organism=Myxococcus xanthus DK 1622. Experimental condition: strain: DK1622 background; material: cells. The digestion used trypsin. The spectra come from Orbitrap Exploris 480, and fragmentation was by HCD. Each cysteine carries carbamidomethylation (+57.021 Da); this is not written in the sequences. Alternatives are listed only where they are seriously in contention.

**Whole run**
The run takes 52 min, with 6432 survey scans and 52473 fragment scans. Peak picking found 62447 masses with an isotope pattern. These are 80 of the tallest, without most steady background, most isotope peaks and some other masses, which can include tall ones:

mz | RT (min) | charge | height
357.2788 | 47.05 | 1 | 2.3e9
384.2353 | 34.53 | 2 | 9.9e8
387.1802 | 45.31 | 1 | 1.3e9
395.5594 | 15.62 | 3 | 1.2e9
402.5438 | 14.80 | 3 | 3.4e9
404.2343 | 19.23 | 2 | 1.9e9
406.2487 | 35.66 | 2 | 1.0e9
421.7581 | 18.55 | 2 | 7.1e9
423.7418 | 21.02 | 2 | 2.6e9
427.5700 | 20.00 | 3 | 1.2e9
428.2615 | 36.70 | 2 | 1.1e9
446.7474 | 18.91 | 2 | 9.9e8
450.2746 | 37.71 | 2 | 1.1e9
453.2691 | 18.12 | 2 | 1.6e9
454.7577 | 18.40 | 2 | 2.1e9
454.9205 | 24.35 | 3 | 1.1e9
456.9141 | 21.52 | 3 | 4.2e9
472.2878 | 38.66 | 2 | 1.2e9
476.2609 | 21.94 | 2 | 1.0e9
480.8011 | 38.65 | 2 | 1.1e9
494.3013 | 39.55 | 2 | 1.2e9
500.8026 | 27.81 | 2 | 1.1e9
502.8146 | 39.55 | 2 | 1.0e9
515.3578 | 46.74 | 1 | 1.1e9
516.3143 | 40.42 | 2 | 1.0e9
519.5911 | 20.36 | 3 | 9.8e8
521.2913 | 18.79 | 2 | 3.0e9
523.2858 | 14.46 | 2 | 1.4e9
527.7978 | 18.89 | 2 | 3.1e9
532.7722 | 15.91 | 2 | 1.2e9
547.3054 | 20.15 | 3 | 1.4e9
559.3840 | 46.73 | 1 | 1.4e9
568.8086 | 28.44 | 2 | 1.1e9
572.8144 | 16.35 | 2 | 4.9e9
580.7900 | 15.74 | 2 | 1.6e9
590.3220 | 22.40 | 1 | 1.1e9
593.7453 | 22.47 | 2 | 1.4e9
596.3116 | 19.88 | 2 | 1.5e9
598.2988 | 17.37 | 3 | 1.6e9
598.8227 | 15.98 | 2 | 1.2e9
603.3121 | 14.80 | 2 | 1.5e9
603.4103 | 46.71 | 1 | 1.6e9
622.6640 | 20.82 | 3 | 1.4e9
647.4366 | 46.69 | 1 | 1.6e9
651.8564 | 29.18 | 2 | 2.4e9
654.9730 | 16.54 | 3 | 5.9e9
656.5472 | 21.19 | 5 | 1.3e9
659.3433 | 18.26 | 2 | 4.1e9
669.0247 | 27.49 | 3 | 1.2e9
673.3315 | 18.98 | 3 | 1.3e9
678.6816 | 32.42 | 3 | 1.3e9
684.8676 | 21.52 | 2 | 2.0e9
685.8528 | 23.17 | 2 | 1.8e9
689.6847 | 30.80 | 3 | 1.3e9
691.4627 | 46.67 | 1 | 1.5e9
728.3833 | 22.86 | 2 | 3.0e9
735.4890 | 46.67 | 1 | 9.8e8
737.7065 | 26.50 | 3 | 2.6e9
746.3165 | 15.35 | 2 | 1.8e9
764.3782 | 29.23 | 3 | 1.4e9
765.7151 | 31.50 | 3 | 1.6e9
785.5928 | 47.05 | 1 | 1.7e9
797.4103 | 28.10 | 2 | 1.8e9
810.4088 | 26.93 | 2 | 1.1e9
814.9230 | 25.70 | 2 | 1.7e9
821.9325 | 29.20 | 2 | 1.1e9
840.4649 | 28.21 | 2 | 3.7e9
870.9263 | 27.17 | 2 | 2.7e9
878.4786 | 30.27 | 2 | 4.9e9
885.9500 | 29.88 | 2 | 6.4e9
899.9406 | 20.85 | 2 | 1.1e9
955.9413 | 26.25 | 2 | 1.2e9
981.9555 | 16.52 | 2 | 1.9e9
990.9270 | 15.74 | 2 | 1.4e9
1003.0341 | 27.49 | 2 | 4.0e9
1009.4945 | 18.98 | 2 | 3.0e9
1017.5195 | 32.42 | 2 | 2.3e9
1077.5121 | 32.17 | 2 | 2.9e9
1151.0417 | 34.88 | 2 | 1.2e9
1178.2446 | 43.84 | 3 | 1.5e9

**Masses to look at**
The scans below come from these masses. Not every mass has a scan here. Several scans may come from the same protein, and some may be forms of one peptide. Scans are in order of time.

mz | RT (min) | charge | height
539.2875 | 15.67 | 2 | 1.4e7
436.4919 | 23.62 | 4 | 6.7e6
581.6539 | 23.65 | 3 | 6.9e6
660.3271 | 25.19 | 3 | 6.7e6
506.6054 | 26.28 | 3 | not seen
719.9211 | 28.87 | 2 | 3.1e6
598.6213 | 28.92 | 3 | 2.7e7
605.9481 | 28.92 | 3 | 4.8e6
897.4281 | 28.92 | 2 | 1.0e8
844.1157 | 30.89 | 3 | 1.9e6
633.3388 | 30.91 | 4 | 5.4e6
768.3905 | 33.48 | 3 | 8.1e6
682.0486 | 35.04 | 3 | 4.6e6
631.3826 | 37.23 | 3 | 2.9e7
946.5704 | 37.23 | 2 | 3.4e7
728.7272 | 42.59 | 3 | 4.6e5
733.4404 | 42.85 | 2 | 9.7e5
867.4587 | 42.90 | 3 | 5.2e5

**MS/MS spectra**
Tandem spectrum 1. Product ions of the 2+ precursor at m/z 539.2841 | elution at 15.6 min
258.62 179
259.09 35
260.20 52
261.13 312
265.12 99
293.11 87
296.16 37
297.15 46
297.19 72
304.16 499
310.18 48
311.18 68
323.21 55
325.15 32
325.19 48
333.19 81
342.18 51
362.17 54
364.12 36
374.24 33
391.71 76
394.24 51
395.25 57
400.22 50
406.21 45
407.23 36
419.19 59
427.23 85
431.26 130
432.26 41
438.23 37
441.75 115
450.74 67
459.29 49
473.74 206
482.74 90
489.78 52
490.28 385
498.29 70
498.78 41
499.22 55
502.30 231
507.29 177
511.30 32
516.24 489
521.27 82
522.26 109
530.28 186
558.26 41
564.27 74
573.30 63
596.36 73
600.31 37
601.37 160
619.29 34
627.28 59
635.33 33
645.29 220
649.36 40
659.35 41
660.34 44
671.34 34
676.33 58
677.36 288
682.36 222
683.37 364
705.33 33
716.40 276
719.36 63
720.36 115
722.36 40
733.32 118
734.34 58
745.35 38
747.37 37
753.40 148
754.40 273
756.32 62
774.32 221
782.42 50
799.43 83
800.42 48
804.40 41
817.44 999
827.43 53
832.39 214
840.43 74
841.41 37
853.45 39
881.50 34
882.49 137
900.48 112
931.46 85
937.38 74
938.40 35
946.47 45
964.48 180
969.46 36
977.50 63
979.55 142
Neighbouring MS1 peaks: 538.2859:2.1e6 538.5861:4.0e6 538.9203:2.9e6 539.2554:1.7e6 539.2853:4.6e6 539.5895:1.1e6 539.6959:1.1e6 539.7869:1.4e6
Fragment matches:
- 260.20: y2+
- 374.24: y3+
- 431.26: y4+
- 502.30: y5+
- 601.37: y6+
- 716.40: y7+
- 817.44: y8+
- 964.48: y9+
- 482.74: y9++
- 261.13: b2+
- 362.17: b3+
- 931.46: b9+
- 799.43: y8-H2O+
- 800.42: y8-NH3+
- 400.22: y8-H2O++
- 900.48: y9-CH4SO+
- 946.47: y9-H2O+
- 450.74: y9-CH4SO++
- 473.74: y9-H2O++
- 558.26: b5-H2O+
- 507.29: precursor-CH4SO++
- 530.28: precursor-H2O++
- 364.12: internal M[Oxidation]TD
Plausible peptides:
- IM[Oxidation]TDVAGNIK, 99%
Protein: Malate dehydrogenase (mdh, Q6ZZC6)
Probable second peptide in the scan: NKYTGLYEEPDER (3+, m/z 538.59): y2+ 304.16, b3+ 406.21, y3+ 419.19, y4+ 516.24, y5+ 645.29, b6+ 677.36, y6+ 774.32, b7+ 840.43

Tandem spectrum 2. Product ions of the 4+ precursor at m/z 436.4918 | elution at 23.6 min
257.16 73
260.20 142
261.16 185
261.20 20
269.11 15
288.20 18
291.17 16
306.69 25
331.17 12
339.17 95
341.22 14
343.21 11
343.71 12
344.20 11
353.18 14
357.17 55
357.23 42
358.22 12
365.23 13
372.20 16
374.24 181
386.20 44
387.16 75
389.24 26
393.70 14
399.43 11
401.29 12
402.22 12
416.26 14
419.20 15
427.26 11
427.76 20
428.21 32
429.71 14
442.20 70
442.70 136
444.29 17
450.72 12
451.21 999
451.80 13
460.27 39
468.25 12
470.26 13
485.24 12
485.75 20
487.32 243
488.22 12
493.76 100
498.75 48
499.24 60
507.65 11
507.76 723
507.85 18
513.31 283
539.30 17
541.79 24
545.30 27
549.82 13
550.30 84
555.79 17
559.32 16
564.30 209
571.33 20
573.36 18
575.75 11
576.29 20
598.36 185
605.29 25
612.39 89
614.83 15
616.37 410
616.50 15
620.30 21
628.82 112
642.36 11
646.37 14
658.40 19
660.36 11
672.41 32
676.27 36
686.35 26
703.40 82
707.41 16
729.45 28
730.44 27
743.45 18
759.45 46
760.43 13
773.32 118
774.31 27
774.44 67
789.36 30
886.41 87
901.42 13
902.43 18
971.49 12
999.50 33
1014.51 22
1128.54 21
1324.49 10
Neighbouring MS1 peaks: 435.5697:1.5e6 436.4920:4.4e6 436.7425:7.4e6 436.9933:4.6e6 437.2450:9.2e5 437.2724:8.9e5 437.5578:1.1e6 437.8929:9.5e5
Fragment matches:
- 260.20: y2+
- 374.24: y3+
- 487.32: y4+
- 616.37: y5+
- 729.45: y6+
- 365.23: y6++
- 393.70: b7++
- 901.42: b8+
- 451.21: b8++
- 1014.51: b9+
- 507.76: b9++
- 564.30: b10++
- 628.82: b11++
- 598.36: y5-H2O+
- 442.20: b8-H2O++
- 442.70: b8-NH3++
- 498.75: b9-H2O++
- 499.24: b9-NH3++
- 555.79: b10-NH3++
- 620.30: b11-NH3++
- 341.22: internal INL
- 470.26: internal LEIN
Plausible peptides:
- KPGMSREDLLEINLK, 99%
Protein: Malate dehydrogenase (mdh, Q6ZZC6)

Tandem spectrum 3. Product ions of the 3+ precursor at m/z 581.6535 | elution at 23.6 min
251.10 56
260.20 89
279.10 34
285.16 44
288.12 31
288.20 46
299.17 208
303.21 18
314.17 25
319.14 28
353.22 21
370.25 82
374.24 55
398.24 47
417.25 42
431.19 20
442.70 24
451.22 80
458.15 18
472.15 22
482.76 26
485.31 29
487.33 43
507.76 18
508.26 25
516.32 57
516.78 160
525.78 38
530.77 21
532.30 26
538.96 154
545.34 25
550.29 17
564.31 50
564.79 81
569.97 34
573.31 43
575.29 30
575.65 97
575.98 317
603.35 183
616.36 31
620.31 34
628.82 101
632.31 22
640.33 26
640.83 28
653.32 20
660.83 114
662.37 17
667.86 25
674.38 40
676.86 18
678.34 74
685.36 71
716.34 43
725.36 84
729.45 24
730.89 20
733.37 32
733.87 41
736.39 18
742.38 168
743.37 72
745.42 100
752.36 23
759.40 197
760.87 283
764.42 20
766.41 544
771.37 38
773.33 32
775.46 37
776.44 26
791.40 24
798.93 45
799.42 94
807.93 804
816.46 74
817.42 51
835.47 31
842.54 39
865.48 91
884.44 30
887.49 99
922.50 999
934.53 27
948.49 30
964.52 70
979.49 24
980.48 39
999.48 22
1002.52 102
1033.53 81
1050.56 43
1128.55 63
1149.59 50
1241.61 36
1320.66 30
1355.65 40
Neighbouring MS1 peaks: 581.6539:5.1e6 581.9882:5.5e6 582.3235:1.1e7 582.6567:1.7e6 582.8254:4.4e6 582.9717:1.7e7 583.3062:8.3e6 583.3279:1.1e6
Same neutral mass as scan 2, in a different charge state and at about the same time. Recurring here: scan 2's b8++, b9++, b11++, y2+, y3+, y4+, y5+ and y6+.
Fragment matches:
- 260.20: y2+
- 374.24: y3+
- 487.33: y4+
- 616.36: y5+
- 729.45: y6+
- 842.54: y7+
- 730.89: y12++
- 759.40: y13++
- 807.93: y14++
- 538.96: y14+++
- 451.22: b8++
- 507.76: b9++
- 628.82: b11++
- 685.36: b12++
- 742.38: b13++
- 798.93: b14++
- 799.42: y14-NH3++
- 640.33: b6-NH3+
- 442.70: b8-NH3++
- 620.31: b11-NH3++
- 733.87: b13-NH3++
- 575.65: precursor-H2O+++
- 575.98: precursor-NH3+++
Plausible peptides:
- KPGMSREDLLEINLK, 99%
Protein: Malate dehydrogenase (mdh, Q6ZZC6)
Probable second peptide in the scan: LQGVYSVERI (2+, m/z 582.32): y2+ 288.20, b3+ 299.17, b4+ 398.24, y3+ 417.25, y4+ 516.32, y5+ 603.35, y6+ 766.41, y7+ 865.48, y8+ 922.50, y9+ 1050.56

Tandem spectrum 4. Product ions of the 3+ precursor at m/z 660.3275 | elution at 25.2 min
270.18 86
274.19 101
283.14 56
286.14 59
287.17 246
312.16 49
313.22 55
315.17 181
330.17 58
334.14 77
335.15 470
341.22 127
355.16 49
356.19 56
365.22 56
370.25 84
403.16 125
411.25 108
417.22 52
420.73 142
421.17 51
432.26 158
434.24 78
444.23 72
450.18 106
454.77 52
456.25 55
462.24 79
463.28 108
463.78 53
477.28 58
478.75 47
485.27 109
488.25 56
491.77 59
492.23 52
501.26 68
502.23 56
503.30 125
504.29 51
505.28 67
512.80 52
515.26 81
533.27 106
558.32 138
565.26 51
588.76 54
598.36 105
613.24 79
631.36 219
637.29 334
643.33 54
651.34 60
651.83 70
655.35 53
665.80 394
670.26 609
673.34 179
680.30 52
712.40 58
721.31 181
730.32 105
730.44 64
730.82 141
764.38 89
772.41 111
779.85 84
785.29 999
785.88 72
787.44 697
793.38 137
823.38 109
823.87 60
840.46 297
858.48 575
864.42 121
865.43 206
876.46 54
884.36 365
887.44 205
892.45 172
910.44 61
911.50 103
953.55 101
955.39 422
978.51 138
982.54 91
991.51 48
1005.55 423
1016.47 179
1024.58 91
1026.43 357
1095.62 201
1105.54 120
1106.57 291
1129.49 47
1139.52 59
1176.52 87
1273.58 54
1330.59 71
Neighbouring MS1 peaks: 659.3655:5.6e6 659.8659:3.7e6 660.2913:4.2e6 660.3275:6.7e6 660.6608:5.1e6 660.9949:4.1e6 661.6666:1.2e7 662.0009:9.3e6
Fragment matches:
- 335.15: y2+
- 450.18: y3+
- 613.24: y4+
- 670.26: y5+
- 785.29: y6+
- 884.36: y7+
- 955.39: y8+
- 1026.43: y9+
- 1139.52: y10+
- 370.25: b4+
- 485.27: b5+
- 598.36: b6+
- 712.40: b7+
- 840.46: b8+
- 420.73: b8++
- 953.55: b9+
- 477.28: b9++
- 1024.58: b10+
- 512.80: b10++
- 1095.62: b11+
- 286.14: internal AVD
- 313.22: internal KAL
- 356.19: internal INQ
Plausible peptides:
- GKALDINQLAAVDGYDCR, 99%
Protein: Malate dehydrogenase (mdh, Q6ZZC6)
Probable second peptide in the scan: ADFSVEGPCEDVDFHVR (3+, m/z 660.29): y2+ 274.19, b3+ 334.14, y3+ 411.25, b4+ 421.17, y4+ 558.32, y5+ 673.34, y6+ 772.41, y7+ 887.44, y9+ 1176.52, y11+ 1330.59

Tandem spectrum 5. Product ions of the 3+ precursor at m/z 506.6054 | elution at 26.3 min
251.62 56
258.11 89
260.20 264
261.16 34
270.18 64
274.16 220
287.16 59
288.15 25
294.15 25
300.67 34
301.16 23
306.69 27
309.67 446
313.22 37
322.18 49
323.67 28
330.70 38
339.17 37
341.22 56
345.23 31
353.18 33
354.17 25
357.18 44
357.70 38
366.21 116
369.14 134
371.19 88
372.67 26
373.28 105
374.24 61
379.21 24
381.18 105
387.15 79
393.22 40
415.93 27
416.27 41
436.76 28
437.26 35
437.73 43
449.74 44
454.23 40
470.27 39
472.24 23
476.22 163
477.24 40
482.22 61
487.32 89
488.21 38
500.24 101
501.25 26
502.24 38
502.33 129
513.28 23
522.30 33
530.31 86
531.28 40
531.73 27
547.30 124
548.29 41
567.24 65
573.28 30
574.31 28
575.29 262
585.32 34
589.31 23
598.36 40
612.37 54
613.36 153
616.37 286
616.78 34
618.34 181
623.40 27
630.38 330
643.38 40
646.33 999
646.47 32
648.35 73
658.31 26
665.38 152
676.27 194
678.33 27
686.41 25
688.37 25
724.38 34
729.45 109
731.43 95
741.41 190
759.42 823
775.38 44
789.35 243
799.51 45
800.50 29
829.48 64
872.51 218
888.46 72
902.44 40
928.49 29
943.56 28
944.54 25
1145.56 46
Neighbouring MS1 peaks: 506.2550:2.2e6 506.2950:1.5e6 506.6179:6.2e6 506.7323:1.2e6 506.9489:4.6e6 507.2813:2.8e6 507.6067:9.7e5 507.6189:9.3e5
Relative to scan 2, this peptide measures about 225.14 Da lighter. Shared peaks include scan 2's y2+, y3+, y4+, y5+ and y6+. Moved by the same mass: scan 2's b8+ to 676.27 (b6+ here), b9+ to 789.35 (b7+ here).
Fragment matches:
- 260.20: y2+
- 374.24: y3+
- 487.32: y4+
- 616.37: y5+
- 729.45: y6+
- 665.38: y11++
- 676.27: b6+
- 789.35: b7+
- 902.44: b8+
- 598.36: y5-H2O+
Plausible peptides:
- GMSREDLLEINLK, 99%
Protein: Malate dehydrogenase (mdh, Q6ZZC6)

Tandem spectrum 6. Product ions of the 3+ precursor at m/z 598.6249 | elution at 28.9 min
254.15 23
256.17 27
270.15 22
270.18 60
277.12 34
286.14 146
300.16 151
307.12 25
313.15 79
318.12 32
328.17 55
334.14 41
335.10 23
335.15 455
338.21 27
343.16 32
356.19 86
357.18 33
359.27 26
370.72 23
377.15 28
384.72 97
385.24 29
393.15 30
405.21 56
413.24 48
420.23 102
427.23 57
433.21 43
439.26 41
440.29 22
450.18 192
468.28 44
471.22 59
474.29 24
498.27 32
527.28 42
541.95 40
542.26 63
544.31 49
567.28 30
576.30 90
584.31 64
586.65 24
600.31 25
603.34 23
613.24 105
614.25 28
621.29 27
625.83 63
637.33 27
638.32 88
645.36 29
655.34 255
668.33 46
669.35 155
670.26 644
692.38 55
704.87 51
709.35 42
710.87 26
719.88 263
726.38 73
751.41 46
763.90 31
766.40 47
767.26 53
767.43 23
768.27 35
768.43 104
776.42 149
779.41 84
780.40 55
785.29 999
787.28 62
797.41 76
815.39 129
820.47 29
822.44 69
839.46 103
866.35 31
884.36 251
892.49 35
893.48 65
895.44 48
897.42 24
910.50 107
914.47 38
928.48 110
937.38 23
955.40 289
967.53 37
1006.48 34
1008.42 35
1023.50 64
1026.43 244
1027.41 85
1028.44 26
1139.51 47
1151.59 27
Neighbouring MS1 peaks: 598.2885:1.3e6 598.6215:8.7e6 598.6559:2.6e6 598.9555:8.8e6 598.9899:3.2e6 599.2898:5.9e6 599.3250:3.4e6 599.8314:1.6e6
Compared with scan 4, the neutral mass is about 185.11 Da lighter. The peaks in common include that scan's y3+, y4+, y5+, y6+, y7+, y8+, y9+ and y10+. Moved by the same mass: scan 4's b6+ to 413.24 (b4+ here), b7+ to 527.28 (b5+ here), b8+ to 655.34 (b6+ here), b9+ to 768.43 (b7+ here), b10+ to 839.46 (b8+ here).
Fragment matches:
- 335.15: y2+
- 450.18: y3+
- 613.24: y4+
- 307.12: y4++
- 670.26: y5+
- 785.29: y6+
- 393.15: y6++
- 884.36: y7+
- 955.40: y8+
- 1026.43: y9+
- 1139.51: y10+
- 300.16: b3+
- 413.24: b4+
- 527.28: b5+
- 655.34: b6+
- 768.43: b7+
- 839.46: b8+
- 910.50: b9+
- 318.12: y2-NH3+
- 866.35: y7-H2O+
- 937.38: y8-H2O+
- 1008.42: y9-H2O+
- 637.33: b6-H2O+
- 638.32: b6-NH3+
- 822.44: b8-NH3+
- 892.49: b9-H2O+
- 893.48: b9-NH3+
- 385.24: a4+
- 897.42: precursor++
- 256.17: internal LAA
- 286.14: internal AVD
- 343.16: internal DIN
- 356.19: internal INQ
- 427.23: internal NQLA
- 471.22: internal DINQ
Plausible peptides:
- ALDINQLAAVDGYDCR, 90%
Protein: Malate dehydrogenase (mdh, Q6ZZC6)

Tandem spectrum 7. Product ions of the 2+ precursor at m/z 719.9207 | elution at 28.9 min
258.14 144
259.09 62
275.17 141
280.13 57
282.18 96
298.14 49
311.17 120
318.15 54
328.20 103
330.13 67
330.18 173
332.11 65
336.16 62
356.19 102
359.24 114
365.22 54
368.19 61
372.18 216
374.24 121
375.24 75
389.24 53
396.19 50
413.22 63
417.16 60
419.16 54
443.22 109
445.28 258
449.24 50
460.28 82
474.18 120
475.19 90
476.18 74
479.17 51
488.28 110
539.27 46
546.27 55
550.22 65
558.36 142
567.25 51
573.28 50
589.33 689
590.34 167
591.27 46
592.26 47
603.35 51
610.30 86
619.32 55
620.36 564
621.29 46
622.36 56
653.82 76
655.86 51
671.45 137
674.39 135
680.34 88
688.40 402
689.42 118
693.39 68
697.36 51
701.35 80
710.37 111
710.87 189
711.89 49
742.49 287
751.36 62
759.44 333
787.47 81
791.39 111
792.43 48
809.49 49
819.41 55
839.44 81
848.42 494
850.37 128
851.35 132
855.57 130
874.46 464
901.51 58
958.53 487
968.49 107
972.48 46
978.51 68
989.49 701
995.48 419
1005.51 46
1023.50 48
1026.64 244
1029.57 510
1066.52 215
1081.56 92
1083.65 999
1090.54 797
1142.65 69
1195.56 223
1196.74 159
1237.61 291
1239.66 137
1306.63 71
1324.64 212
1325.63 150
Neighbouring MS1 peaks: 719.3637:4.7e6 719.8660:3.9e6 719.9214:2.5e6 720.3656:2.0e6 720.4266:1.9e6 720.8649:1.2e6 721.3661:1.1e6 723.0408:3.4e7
Fragment matches:
- 275.17: y2+
- 374.24: y3+
- 445.28: y4+
- 558.36: y5+
- 671.45: y6+
- 742.49: y7+
- 855.57: y8+
- 1026.64: y10+
- 1083.65: y11+
- 1196.74: y12+
- 356.19: b4+
- 413.22: b5+
- 697.36: b8+
- 258.14: y2-NH3+
- 396.19: b5-NH3+
- 567.25: b7-NH3+
- 680.34: b8-NH3+
- 751.36: b9-NH3+
- 328.20: a4+
Plausible peptides:
- GGQIGGNLALLAVQK, 99%
Protein: Malate dehydrogenase (mdh, Q6ZZC6)

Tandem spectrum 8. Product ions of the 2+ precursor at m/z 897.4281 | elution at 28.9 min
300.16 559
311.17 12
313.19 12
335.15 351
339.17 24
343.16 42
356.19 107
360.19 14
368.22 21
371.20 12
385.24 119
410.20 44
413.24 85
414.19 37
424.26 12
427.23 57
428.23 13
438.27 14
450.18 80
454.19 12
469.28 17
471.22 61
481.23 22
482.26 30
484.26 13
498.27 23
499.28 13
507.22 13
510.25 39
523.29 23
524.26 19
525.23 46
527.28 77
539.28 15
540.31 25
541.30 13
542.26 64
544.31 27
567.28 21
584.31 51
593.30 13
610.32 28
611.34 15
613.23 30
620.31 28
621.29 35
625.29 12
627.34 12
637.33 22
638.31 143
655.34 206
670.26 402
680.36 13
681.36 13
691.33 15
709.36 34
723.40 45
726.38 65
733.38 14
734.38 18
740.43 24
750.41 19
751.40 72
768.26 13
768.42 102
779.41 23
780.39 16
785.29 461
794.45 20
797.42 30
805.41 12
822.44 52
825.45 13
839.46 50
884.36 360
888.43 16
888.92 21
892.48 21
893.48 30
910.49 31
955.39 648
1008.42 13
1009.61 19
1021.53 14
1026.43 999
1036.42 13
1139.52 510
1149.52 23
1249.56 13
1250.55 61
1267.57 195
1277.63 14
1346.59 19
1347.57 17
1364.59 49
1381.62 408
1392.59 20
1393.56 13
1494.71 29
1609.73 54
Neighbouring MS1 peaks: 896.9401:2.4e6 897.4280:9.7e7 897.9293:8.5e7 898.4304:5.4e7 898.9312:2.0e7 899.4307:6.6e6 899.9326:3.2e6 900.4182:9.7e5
The same neutral mass as scan 6, at another charge and at about the same time. Shared peaks include that scan's y2+, y3+, y5+, y6+, y7+, y8+, y9+ and y10+.
Fragment matches:
- 335.15: y2+
- 450.18: y3+
- 670.26: y5+
- 785.29: y6+
- 884.36: y7+
- 955.39: y8+
- 1026.43: y9+
- 1139.52: y10+
- 1267.57: y11+
- 1381.62: y12+
- 1494.71: y13+
- 1609.73: y14+
- 300.16: b3+
- 413.24: b4+
- 527.28: b5+
- 655.34: b6+
- 768.42: b7+
- 839.46: b8+
- 910.49: b9+
- 768.26: y6-NH3+
- 1008.42: y9-H2O+
- 1249.56: y11-H2O+
- 1250.55: y11-NH3+
- 625.29: y11-H2O++
- 1364.59: y12-NH3+
- 510.25: b5-NH3+
- 637.33: b6-H2O+
- 638.31: b6-NH3+
- 750.41: b7-H2O+
- 751.40: b7-NH3+
- 822.44: b8-NH3+
- 385.24: a4+
- 627.34: a6+
- 740.43: a7+
- 888.43: precursor-H2O++
- 313.19: internal QLA
- 343.16: internal DIN
- 356.19: internal INQ
- 427.23: internal NQLA
- 469.28: internal INQL
- 471.22: internal DINQ
- 888.92: precursor-H2O++ 13C
Plausible peptides:
- ALDINQLAAVDGYDCR, 99%
Protein: Malate dehydrogenase (mdh, Q6ZZC6)

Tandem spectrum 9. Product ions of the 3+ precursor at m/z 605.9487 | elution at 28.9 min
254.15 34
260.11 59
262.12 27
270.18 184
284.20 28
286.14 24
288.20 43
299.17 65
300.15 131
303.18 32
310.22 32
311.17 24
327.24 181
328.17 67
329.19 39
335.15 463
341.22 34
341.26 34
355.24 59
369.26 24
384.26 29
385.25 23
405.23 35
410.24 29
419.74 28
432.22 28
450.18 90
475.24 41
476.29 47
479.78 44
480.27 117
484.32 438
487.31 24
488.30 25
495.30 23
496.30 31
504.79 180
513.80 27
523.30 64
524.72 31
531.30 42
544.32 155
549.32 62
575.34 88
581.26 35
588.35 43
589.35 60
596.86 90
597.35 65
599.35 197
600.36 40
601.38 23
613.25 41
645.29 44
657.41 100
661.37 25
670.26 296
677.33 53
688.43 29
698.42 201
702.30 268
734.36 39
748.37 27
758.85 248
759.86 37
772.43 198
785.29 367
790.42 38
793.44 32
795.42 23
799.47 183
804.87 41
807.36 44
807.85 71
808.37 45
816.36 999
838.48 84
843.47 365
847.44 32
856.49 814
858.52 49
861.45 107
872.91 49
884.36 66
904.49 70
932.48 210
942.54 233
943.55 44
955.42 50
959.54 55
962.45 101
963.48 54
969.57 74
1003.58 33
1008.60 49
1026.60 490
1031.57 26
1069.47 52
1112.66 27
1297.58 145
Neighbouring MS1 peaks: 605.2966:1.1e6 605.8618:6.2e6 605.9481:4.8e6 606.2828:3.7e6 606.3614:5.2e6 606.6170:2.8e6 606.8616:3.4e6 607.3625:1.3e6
Fragment matches: none made
Plausible peptides: unknown

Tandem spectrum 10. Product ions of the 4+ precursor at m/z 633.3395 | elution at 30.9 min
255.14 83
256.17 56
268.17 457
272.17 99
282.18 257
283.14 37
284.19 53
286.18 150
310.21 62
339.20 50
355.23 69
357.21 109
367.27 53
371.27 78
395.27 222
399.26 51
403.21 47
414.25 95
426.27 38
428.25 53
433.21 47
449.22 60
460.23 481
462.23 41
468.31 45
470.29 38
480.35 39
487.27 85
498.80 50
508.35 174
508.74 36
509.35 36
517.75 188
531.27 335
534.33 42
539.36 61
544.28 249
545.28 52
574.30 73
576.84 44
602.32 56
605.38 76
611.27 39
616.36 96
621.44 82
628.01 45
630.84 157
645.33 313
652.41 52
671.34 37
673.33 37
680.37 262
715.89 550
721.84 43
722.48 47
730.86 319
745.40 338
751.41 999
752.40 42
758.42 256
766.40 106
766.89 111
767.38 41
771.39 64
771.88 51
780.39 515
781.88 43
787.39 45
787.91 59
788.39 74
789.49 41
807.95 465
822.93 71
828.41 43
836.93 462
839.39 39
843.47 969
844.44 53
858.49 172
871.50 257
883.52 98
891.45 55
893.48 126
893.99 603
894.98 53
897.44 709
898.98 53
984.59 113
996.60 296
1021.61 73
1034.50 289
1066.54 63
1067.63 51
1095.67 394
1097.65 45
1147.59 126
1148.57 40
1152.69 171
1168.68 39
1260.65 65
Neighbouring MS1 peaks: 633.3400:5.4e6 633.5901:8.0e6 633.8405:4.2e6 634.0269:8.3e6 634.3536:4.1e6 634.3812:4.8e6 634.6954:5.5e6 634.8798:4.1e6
Fragment matches:
- 403.21: y3+
- 460.23: y4+
- 531.27: y5+
- 745.40: y7+
- 858.49: y8+
- 602.32: b6+
- 788.39: b7+
- 730.86: b14++
- 780.39: b15++
- 836.93: b16++
- 893.48: b17++
- 255.14: y2-NH3+
- 268.17: b3-NH3+
- 721.84: b14-H2O++
- 771.39: b15-H2O++
- 771.88: b15-NH3++
- 828.41: b16-NH3++
Plausible peptides:
- VKGTTDWKDVAGSDVIIITAGMPR, 90%
Protein: Malate dehydrogenase (mdh, Q6ZZC6)
Probable second peptide in the scan: ITALAAVLLHPEQEPAAR (3+, m/z 634.03): b3+ 286.18, b4+ 399.26, y4+ 414.25, b5+ 470.29, y8+ 897.44, y9+ 1034.50, y10+ 1147.59

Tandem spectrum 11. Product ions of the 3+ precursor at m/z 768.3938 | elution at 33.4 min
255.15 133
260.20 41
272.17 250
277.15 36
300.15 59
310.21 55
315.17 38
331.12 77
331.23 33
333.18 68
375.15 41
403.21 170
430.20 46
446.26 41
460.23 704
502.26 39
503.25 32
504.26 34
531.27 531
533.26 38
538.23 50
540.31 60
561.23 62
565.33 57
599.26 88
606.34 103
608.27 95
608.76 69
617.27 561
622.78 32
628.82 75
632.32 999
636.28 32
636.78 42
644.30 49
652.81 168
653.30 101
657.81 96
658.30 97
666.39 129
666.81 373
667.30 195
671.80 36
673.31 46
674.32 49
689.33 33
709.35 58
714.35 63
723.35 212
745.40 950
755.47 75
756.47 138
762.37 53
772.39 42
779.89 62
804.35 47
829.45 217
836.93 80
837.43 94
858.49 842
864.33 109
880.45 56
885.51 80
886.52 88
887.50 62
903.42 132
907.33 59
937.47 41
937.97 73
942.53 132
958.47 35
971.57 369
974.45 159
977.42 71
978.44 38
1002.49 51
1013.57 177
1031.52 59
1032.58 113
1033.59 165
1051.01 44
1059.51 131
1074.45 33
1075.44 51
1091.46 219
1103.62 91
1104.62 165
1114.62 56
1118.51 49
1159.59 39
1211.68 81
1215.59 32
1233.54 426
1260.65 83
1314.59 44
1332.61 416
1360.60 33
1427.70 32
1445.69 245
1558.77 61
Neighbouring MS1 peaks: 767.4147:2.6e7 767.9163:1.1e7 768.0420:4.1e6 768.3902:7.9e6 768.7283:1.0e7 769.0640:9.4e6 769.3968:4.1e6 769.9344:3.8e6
Against scan 10, this peptide measures about 227.17 Da lighter. The peaks in common include that scan's y3+, y4+, y5+, y7+ and y8+. Shifted by that mass, divided by the ion's charge: scan 10's b6+ to 375.15 (b4+ here), b7+ to 561.23 (b5+ here), b14++ to 617.27 (b12++ here), b15++ to 666.81 (b13++ here), b16++ to 723.35 (b14++ here).
Fragment matches:
- 272.17: y2+
- 403.21: y3+
- 460.23: y4+
- 531.27: y5+
- 632.32: y6+
- 745.40: y7+
- 858.49: y8+
- 971.57: y9+
- 375.15: b4+
- 561.23: b5+
- 689.33: b6+
- 804.35: b7+
- 903.42: b8+
- 974.45: b9+
- 1118.51: b11+
- 1233.54: b12+
- 617.27: b12++
- 1332.61: b13+
- 666.81: b13++
- 1445.69: b14+
- 723.35: b14++
- 1558.77: b15+
- 779.89: b15++
- 255.15: y2-NH3+
- 608.27: b12-H2O++
- 608.76: b12-NH3++
- 1314.59: b13-H2O+
- 657.81: b13-H2O++
- 658.30: b13-NH3++
- 1427.70: b14-H2O+
- 714.35: b14-H2O++
- 315.17: internal VAGS
Plausible peptides:
- GTTDWKDVAGSDVIIITAGMPR, 99%
Protein: Malate dehydrogenase (mdh, Q6ZZC6)

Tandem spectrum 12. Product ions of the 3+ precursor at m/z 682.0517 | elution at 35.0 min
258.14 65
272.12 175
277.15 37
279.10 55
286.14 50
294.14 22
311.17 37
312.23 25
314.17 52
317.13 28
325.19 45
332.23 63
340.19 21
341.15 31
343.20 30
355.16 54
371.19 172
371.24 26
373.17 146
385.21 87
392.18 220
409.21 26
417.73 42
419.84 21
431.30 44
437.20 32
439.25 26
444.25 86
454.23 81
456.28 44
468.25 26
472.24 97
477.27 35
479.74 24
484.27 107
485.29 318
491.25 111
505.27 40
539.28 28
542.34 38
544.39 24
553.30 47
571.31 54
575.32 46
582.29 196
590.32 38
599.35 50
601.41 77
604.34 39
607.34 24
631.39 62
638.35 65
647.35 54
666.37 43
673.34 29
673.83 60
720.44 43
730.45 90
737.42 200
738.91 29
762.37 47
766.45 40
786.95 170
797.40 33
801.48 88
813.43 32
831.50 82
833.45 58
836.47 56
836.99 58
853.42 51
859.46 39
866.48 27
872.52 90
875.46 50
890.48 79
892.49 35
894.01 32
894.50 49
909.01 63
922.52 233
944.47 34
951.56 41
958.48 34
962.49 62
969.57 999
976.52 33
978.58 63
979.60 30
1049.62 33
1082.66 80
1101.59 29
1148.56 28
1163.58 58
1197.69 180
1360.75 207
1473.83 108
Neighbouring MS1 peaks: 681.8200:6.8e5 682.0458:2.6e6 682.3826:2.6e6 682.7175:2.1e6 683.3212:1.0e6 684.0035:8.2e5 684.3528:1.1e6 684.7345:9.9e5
Fragment matches:
- 332.23: y3+
- 431.30: y4+
- 544.39: y5+
- 601.41: y6+
- 730.45: y7+
- 801.48: y8+
- 872.52: y9+
- 969.57: y10+
- 485.29: y10++
- 1082.66: y11+
- 1197.69: y12+
- 599.35: y12++
- 1360.75: y13+
- 1473.83: y14+
- 737.42: y14++
- 786.95: y15++
- 894.01: y17++
- 922.52: y18++
- 258.14: b3+
- 373.17: b4+
- 472.24: b5+
- 571.31: b6+
- 962.49: b9+
- 951.56: y10-H2O+
- 355.16: b4-H2O+
- 454.23: b5-H2O+
- 553.30: b6-H2O+
- 666.37: b7-H2O+
- 944.47: b9-H2O+
- 444.25: a5+
- 272.12: internal GDV
- 277.15: internal LY
- 279.10: internal YD
- 286.14: internal LGD
- 312.23: internal VVL
- 314.17: internal DVV
- 371.19: internal GDVV
- 385.21: internal LGDV
- 392.18: internal LYD
- 491.25: internal VLYD
- 505.27: internal LYDI
- 539.28: internal PAAEGL
- 894.50: y17++ 13C
Plausible peptides:
- SLGDVVLYDIPAAEGLVKGK, 99%
Protein: Malate dehydrogenase (mdh, Q6ZZC6)

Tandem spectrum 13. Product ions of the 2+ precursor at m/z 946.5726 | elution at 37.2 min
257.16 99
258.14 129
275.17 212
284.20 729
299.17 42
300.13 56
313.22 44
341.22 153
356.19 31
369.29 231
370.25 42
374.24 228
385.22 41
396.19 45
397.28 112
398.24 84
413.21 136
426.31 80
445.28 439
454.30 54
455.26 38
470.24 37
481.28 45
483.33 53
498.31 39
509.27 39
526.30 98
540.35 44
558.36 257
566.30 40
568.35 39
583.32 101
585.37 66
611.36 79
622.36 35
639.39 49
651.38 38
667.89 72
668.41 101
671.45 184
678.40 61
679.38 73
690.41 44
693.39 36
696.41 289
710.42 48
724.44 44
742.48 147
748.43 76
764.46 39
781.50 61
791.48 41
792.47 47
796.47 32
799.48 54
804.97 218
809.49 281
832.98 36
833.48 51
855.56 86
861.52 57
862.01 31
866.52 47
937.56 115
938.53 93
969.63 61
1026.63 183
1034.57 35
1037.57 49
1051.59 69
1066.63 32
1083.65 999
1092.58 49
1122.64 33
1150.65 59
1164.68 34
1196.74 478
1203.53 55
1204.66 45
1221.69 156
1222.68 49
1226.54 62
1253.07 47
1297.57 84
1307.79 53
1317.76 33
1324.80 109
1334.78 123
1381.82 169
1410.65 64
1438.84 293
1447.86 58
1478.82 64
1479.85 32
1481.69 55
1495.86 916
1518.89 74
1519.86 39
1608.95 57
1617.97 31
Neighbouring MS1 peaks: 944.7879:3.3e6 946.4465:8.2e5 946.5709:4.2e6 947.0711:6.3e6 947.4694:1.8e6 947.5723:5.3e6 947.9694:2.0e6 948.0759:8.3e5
Relative to scan 7, this peptide measures about 453.30 Da heavier. Recurring here: scan 7's y4+, y5+, y6+, y7+, y8+, y10+, y11+ and y12+. Shifted by that mass: scan 7's b4+ to 809.49 (b9+ here), b8+ to 1150.65 (b13+ here).
Fragment matches:
- 275.17: y2+
- 374.24: y3+
- 445.28: y4+
- 558.36: y5+
- 671.45: y6+
- 742.48: y7+
- 855.56: y8+
- 1026.63: y10+
- 1083.65: y11+
- 1196.74: y12+
- 1324.80: y13+
- 1381.82: y14+
- 1438.84: y15+
- 1495.86: y16+
- 748.43: y16++
- 1608.95: y17+
- 804.97: y17++
- 861.52: y18++
- 284.20: b3+
- 397.28: b4+
- 454.30: b5+
- 568.35: b7+
- 696.41: b8+
- 809.49: b9+
- 1037.57: b12+
- 1150.65: b13+
- 1221.69: b14+
- 1334.78: b15+
- 1447.86: b16+
- 1518.89: b17+
- 1617.97: b18+
- 257.16: y2-H2O+
- 258.14: y2-NH3+
- 1066.63: y11-NH3+
- 1478.82: y16-NH3+
- 679.38: b8-NH3+
- 791.48: b9-H2O+
- 792.47: b9-NH3+
- 1204.66: b14-NH3+
- 1317.76: b15-NH3+
- 369.29: a4+
- 426.31: a5+
- 540.35: a7+
- 668.41: a8+
- 781.50: a9+
- 937.56: precursor-H2O++
- 299.17: internal GQI
- 341.22: internal GLIG
- 356.19: internal GGQI
Plausible peptides:
- IGLIGGGQIGGNLALLAVQK, 99%
Protein: Malate dehydrogenase (mdh, Q6ZZC6)
Probable second peptide in the scan: ELGLALADDEMDYLVAR (2+, m/z 947.47): y10+ 1226.54, y11+ 1297.57, y12+ 1410.65, y13+ 1481.69

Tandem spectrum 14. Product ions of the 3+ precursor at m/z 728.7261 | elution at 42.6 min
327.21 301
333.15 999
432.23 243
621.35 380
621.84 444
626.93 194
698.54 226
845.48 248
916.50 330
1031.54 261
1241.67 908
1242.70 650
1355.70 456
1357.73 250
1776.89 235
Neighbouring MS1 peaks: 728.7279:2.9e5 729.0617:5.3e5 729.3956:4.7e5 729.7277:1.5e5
Fragment matches:
- 845.48: y7+
- 916.50: y8+
- 1031.54: y9+
- 1241.67: y11+
- 621.35: y11++
- 1355.70: y12+
- 333.15: b3+
- 432.23: b4+
Plausible peptides:
- NAFVINVANPLDAMVFALHK, 90%
Protein: Malate dehydrogenase (mdh, Q6ZZC6)

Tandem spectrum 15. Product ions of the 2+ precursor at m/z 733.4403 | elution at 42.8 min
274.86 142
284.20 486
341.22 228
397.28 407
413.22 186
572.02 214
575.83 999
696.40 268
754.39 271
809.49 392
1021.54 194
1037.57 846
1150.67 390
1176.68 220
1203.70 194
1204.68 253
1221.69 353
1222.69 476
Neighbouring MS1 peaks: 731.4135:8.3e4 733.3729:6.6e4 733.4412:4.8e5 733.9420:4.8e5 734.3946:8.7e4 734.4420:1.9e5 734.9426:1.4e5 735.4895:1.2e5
Relative to scan 13, the neutral mass is about 426.26 Da lighter. The peaks in common include scan 13's b3+, b4+, b8+, b9+, b12+, b13+ and b14+.
Fragment matches:
- 284.20: b3+
- 397.28: b4+
- 696.40: b8+
- 809.49: b9+
- 1037.57: b12+
- 1150.67: b13+
- 1221.69: b14+
- 1203.70: b14-H2O+
- 1204.68: b14-NH3+
- 341.22: internal GLIG
- 1222.69: b14+ 13C
Plausible peptides:
- IGLIGGGQIGGNLALL, 90%
Protein: Malate dehydrogenase (mdh, Q6ZZC6)

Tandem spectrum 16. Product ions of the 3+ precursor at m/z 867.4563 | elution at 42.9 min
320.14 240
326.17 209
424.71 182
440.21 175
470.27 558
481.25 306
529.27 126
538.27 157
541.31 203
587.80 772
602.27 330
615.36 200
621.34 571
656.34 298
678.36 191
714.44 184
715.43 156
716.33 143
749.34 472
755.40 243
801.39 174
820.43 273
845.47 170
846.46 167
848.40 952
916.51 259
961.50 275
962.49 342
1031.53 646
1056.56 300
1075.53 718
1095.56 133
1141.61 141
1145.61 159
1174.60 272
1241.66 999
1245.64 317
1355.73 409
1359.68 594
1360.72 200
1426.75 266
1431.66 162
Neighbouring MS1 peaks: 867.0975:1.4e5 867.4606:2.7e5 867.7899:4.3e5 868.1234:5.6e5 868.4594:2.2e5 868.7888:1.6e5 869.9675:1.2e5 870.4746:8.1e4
Compared with scan 14, this peptide measures about 416.19 Da heavier. The peaks in common include scan 14's y7+, y8+, y9+, y11+ and y11++. Shifted by that mass: that scan's b3+ to 749.34 (b7+ here), b4+ to 848.40 (b8+ here).
Fragment matches:
- 615.36: y5+
- 714.44: y6+
- 845.47: y7+
- 916.51: y8+
- 1031.53: y9+
- 1241.66: y11+
- 621.34: y11++
- 1355.73: y12+
- 678.36: y12++
- 1426.75: y13+
- 820.43: y15++
- 320.14: b3+
- 602.27: b6+
- 749.34: b7+
- 848.40: b8+
- 424.71: b8++
- 961.50: b9+
- 481.25: b9++
- 1075.53: b10+
- 538.27: b10++
- 1174.60: b11+
- 587.80: b11++
- 1245.64: b12+
- 1359.68: b13+
- 529.27: b10-H2O++
- 326.17: internal PLD
- 440.21: internal NPLD
Plausible peptides:
- [Gln->pyro-Glu]-QHAPNAFVINVANPLDAMVFALHK, 99%
Protein: Malate dehydrogenase (mdh, Q6ZZC6)

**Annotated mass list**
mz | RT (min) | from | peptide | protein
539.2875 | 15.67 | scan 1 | IM[Oxidation]TDVAGNIK | mdh
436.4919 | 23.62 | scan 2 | KPGMSREDLLEINLK | mdh
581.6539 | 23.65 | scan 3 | KPGMSREDLLEINLK | mdh
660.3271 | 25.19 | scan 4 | GKALDINQLAAVDGYDCR | mdh
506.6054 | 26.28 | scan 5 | GMSREDLLEINLK | mdh
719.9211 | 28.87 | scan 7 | GGQIGGNLALLAVQK | mdh
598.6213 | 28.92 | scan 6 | ALDINQLAAVDGYDCR | mdh
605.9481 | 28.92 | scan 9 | unknown | -
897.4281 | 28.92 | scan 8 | ALDINQLAAVDGYDCR | mdh
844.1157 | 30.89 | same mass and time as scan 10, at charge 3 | VKGTTDWKDVAGSDVIIITAGMPR | mdh
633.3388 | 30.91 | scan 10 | VKGTTDWKDVAGSDVIIITAGMPR | mdh
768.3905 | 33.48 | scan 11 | GTTDWKDVAGSDVIIITAGMPR | mdh
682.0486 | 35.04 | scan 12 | SLGDVVLYDIPAAEGLVKGK | mdh
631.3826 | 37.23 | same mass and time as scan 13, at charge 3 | IGLIGGGQIGGNLALLAVQK | mdh
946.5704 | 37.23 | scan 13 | IGLIGGGQIGGNLALLAVQK | mdh
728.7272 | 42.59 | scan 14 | NAFVINVANPLDAMVFALHK | mdh
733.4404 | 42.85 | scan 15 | IGLIGGGQIGGNLALL | mdh
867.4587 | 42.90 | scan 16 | [Gln->pyro-Glu]-QHAPNAFVINVANPLDAMVFALHK | mdh

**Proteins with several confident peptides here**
- Scans 1, 2, 3, 4, 5, 6, 7, 8, 10, 11, 12, 13, 14, 15 and 16: 13 peptides of Malate dehydrogenase (mdh, Q6ZZC6). These scans cover residues 9-137 of its 314 residues.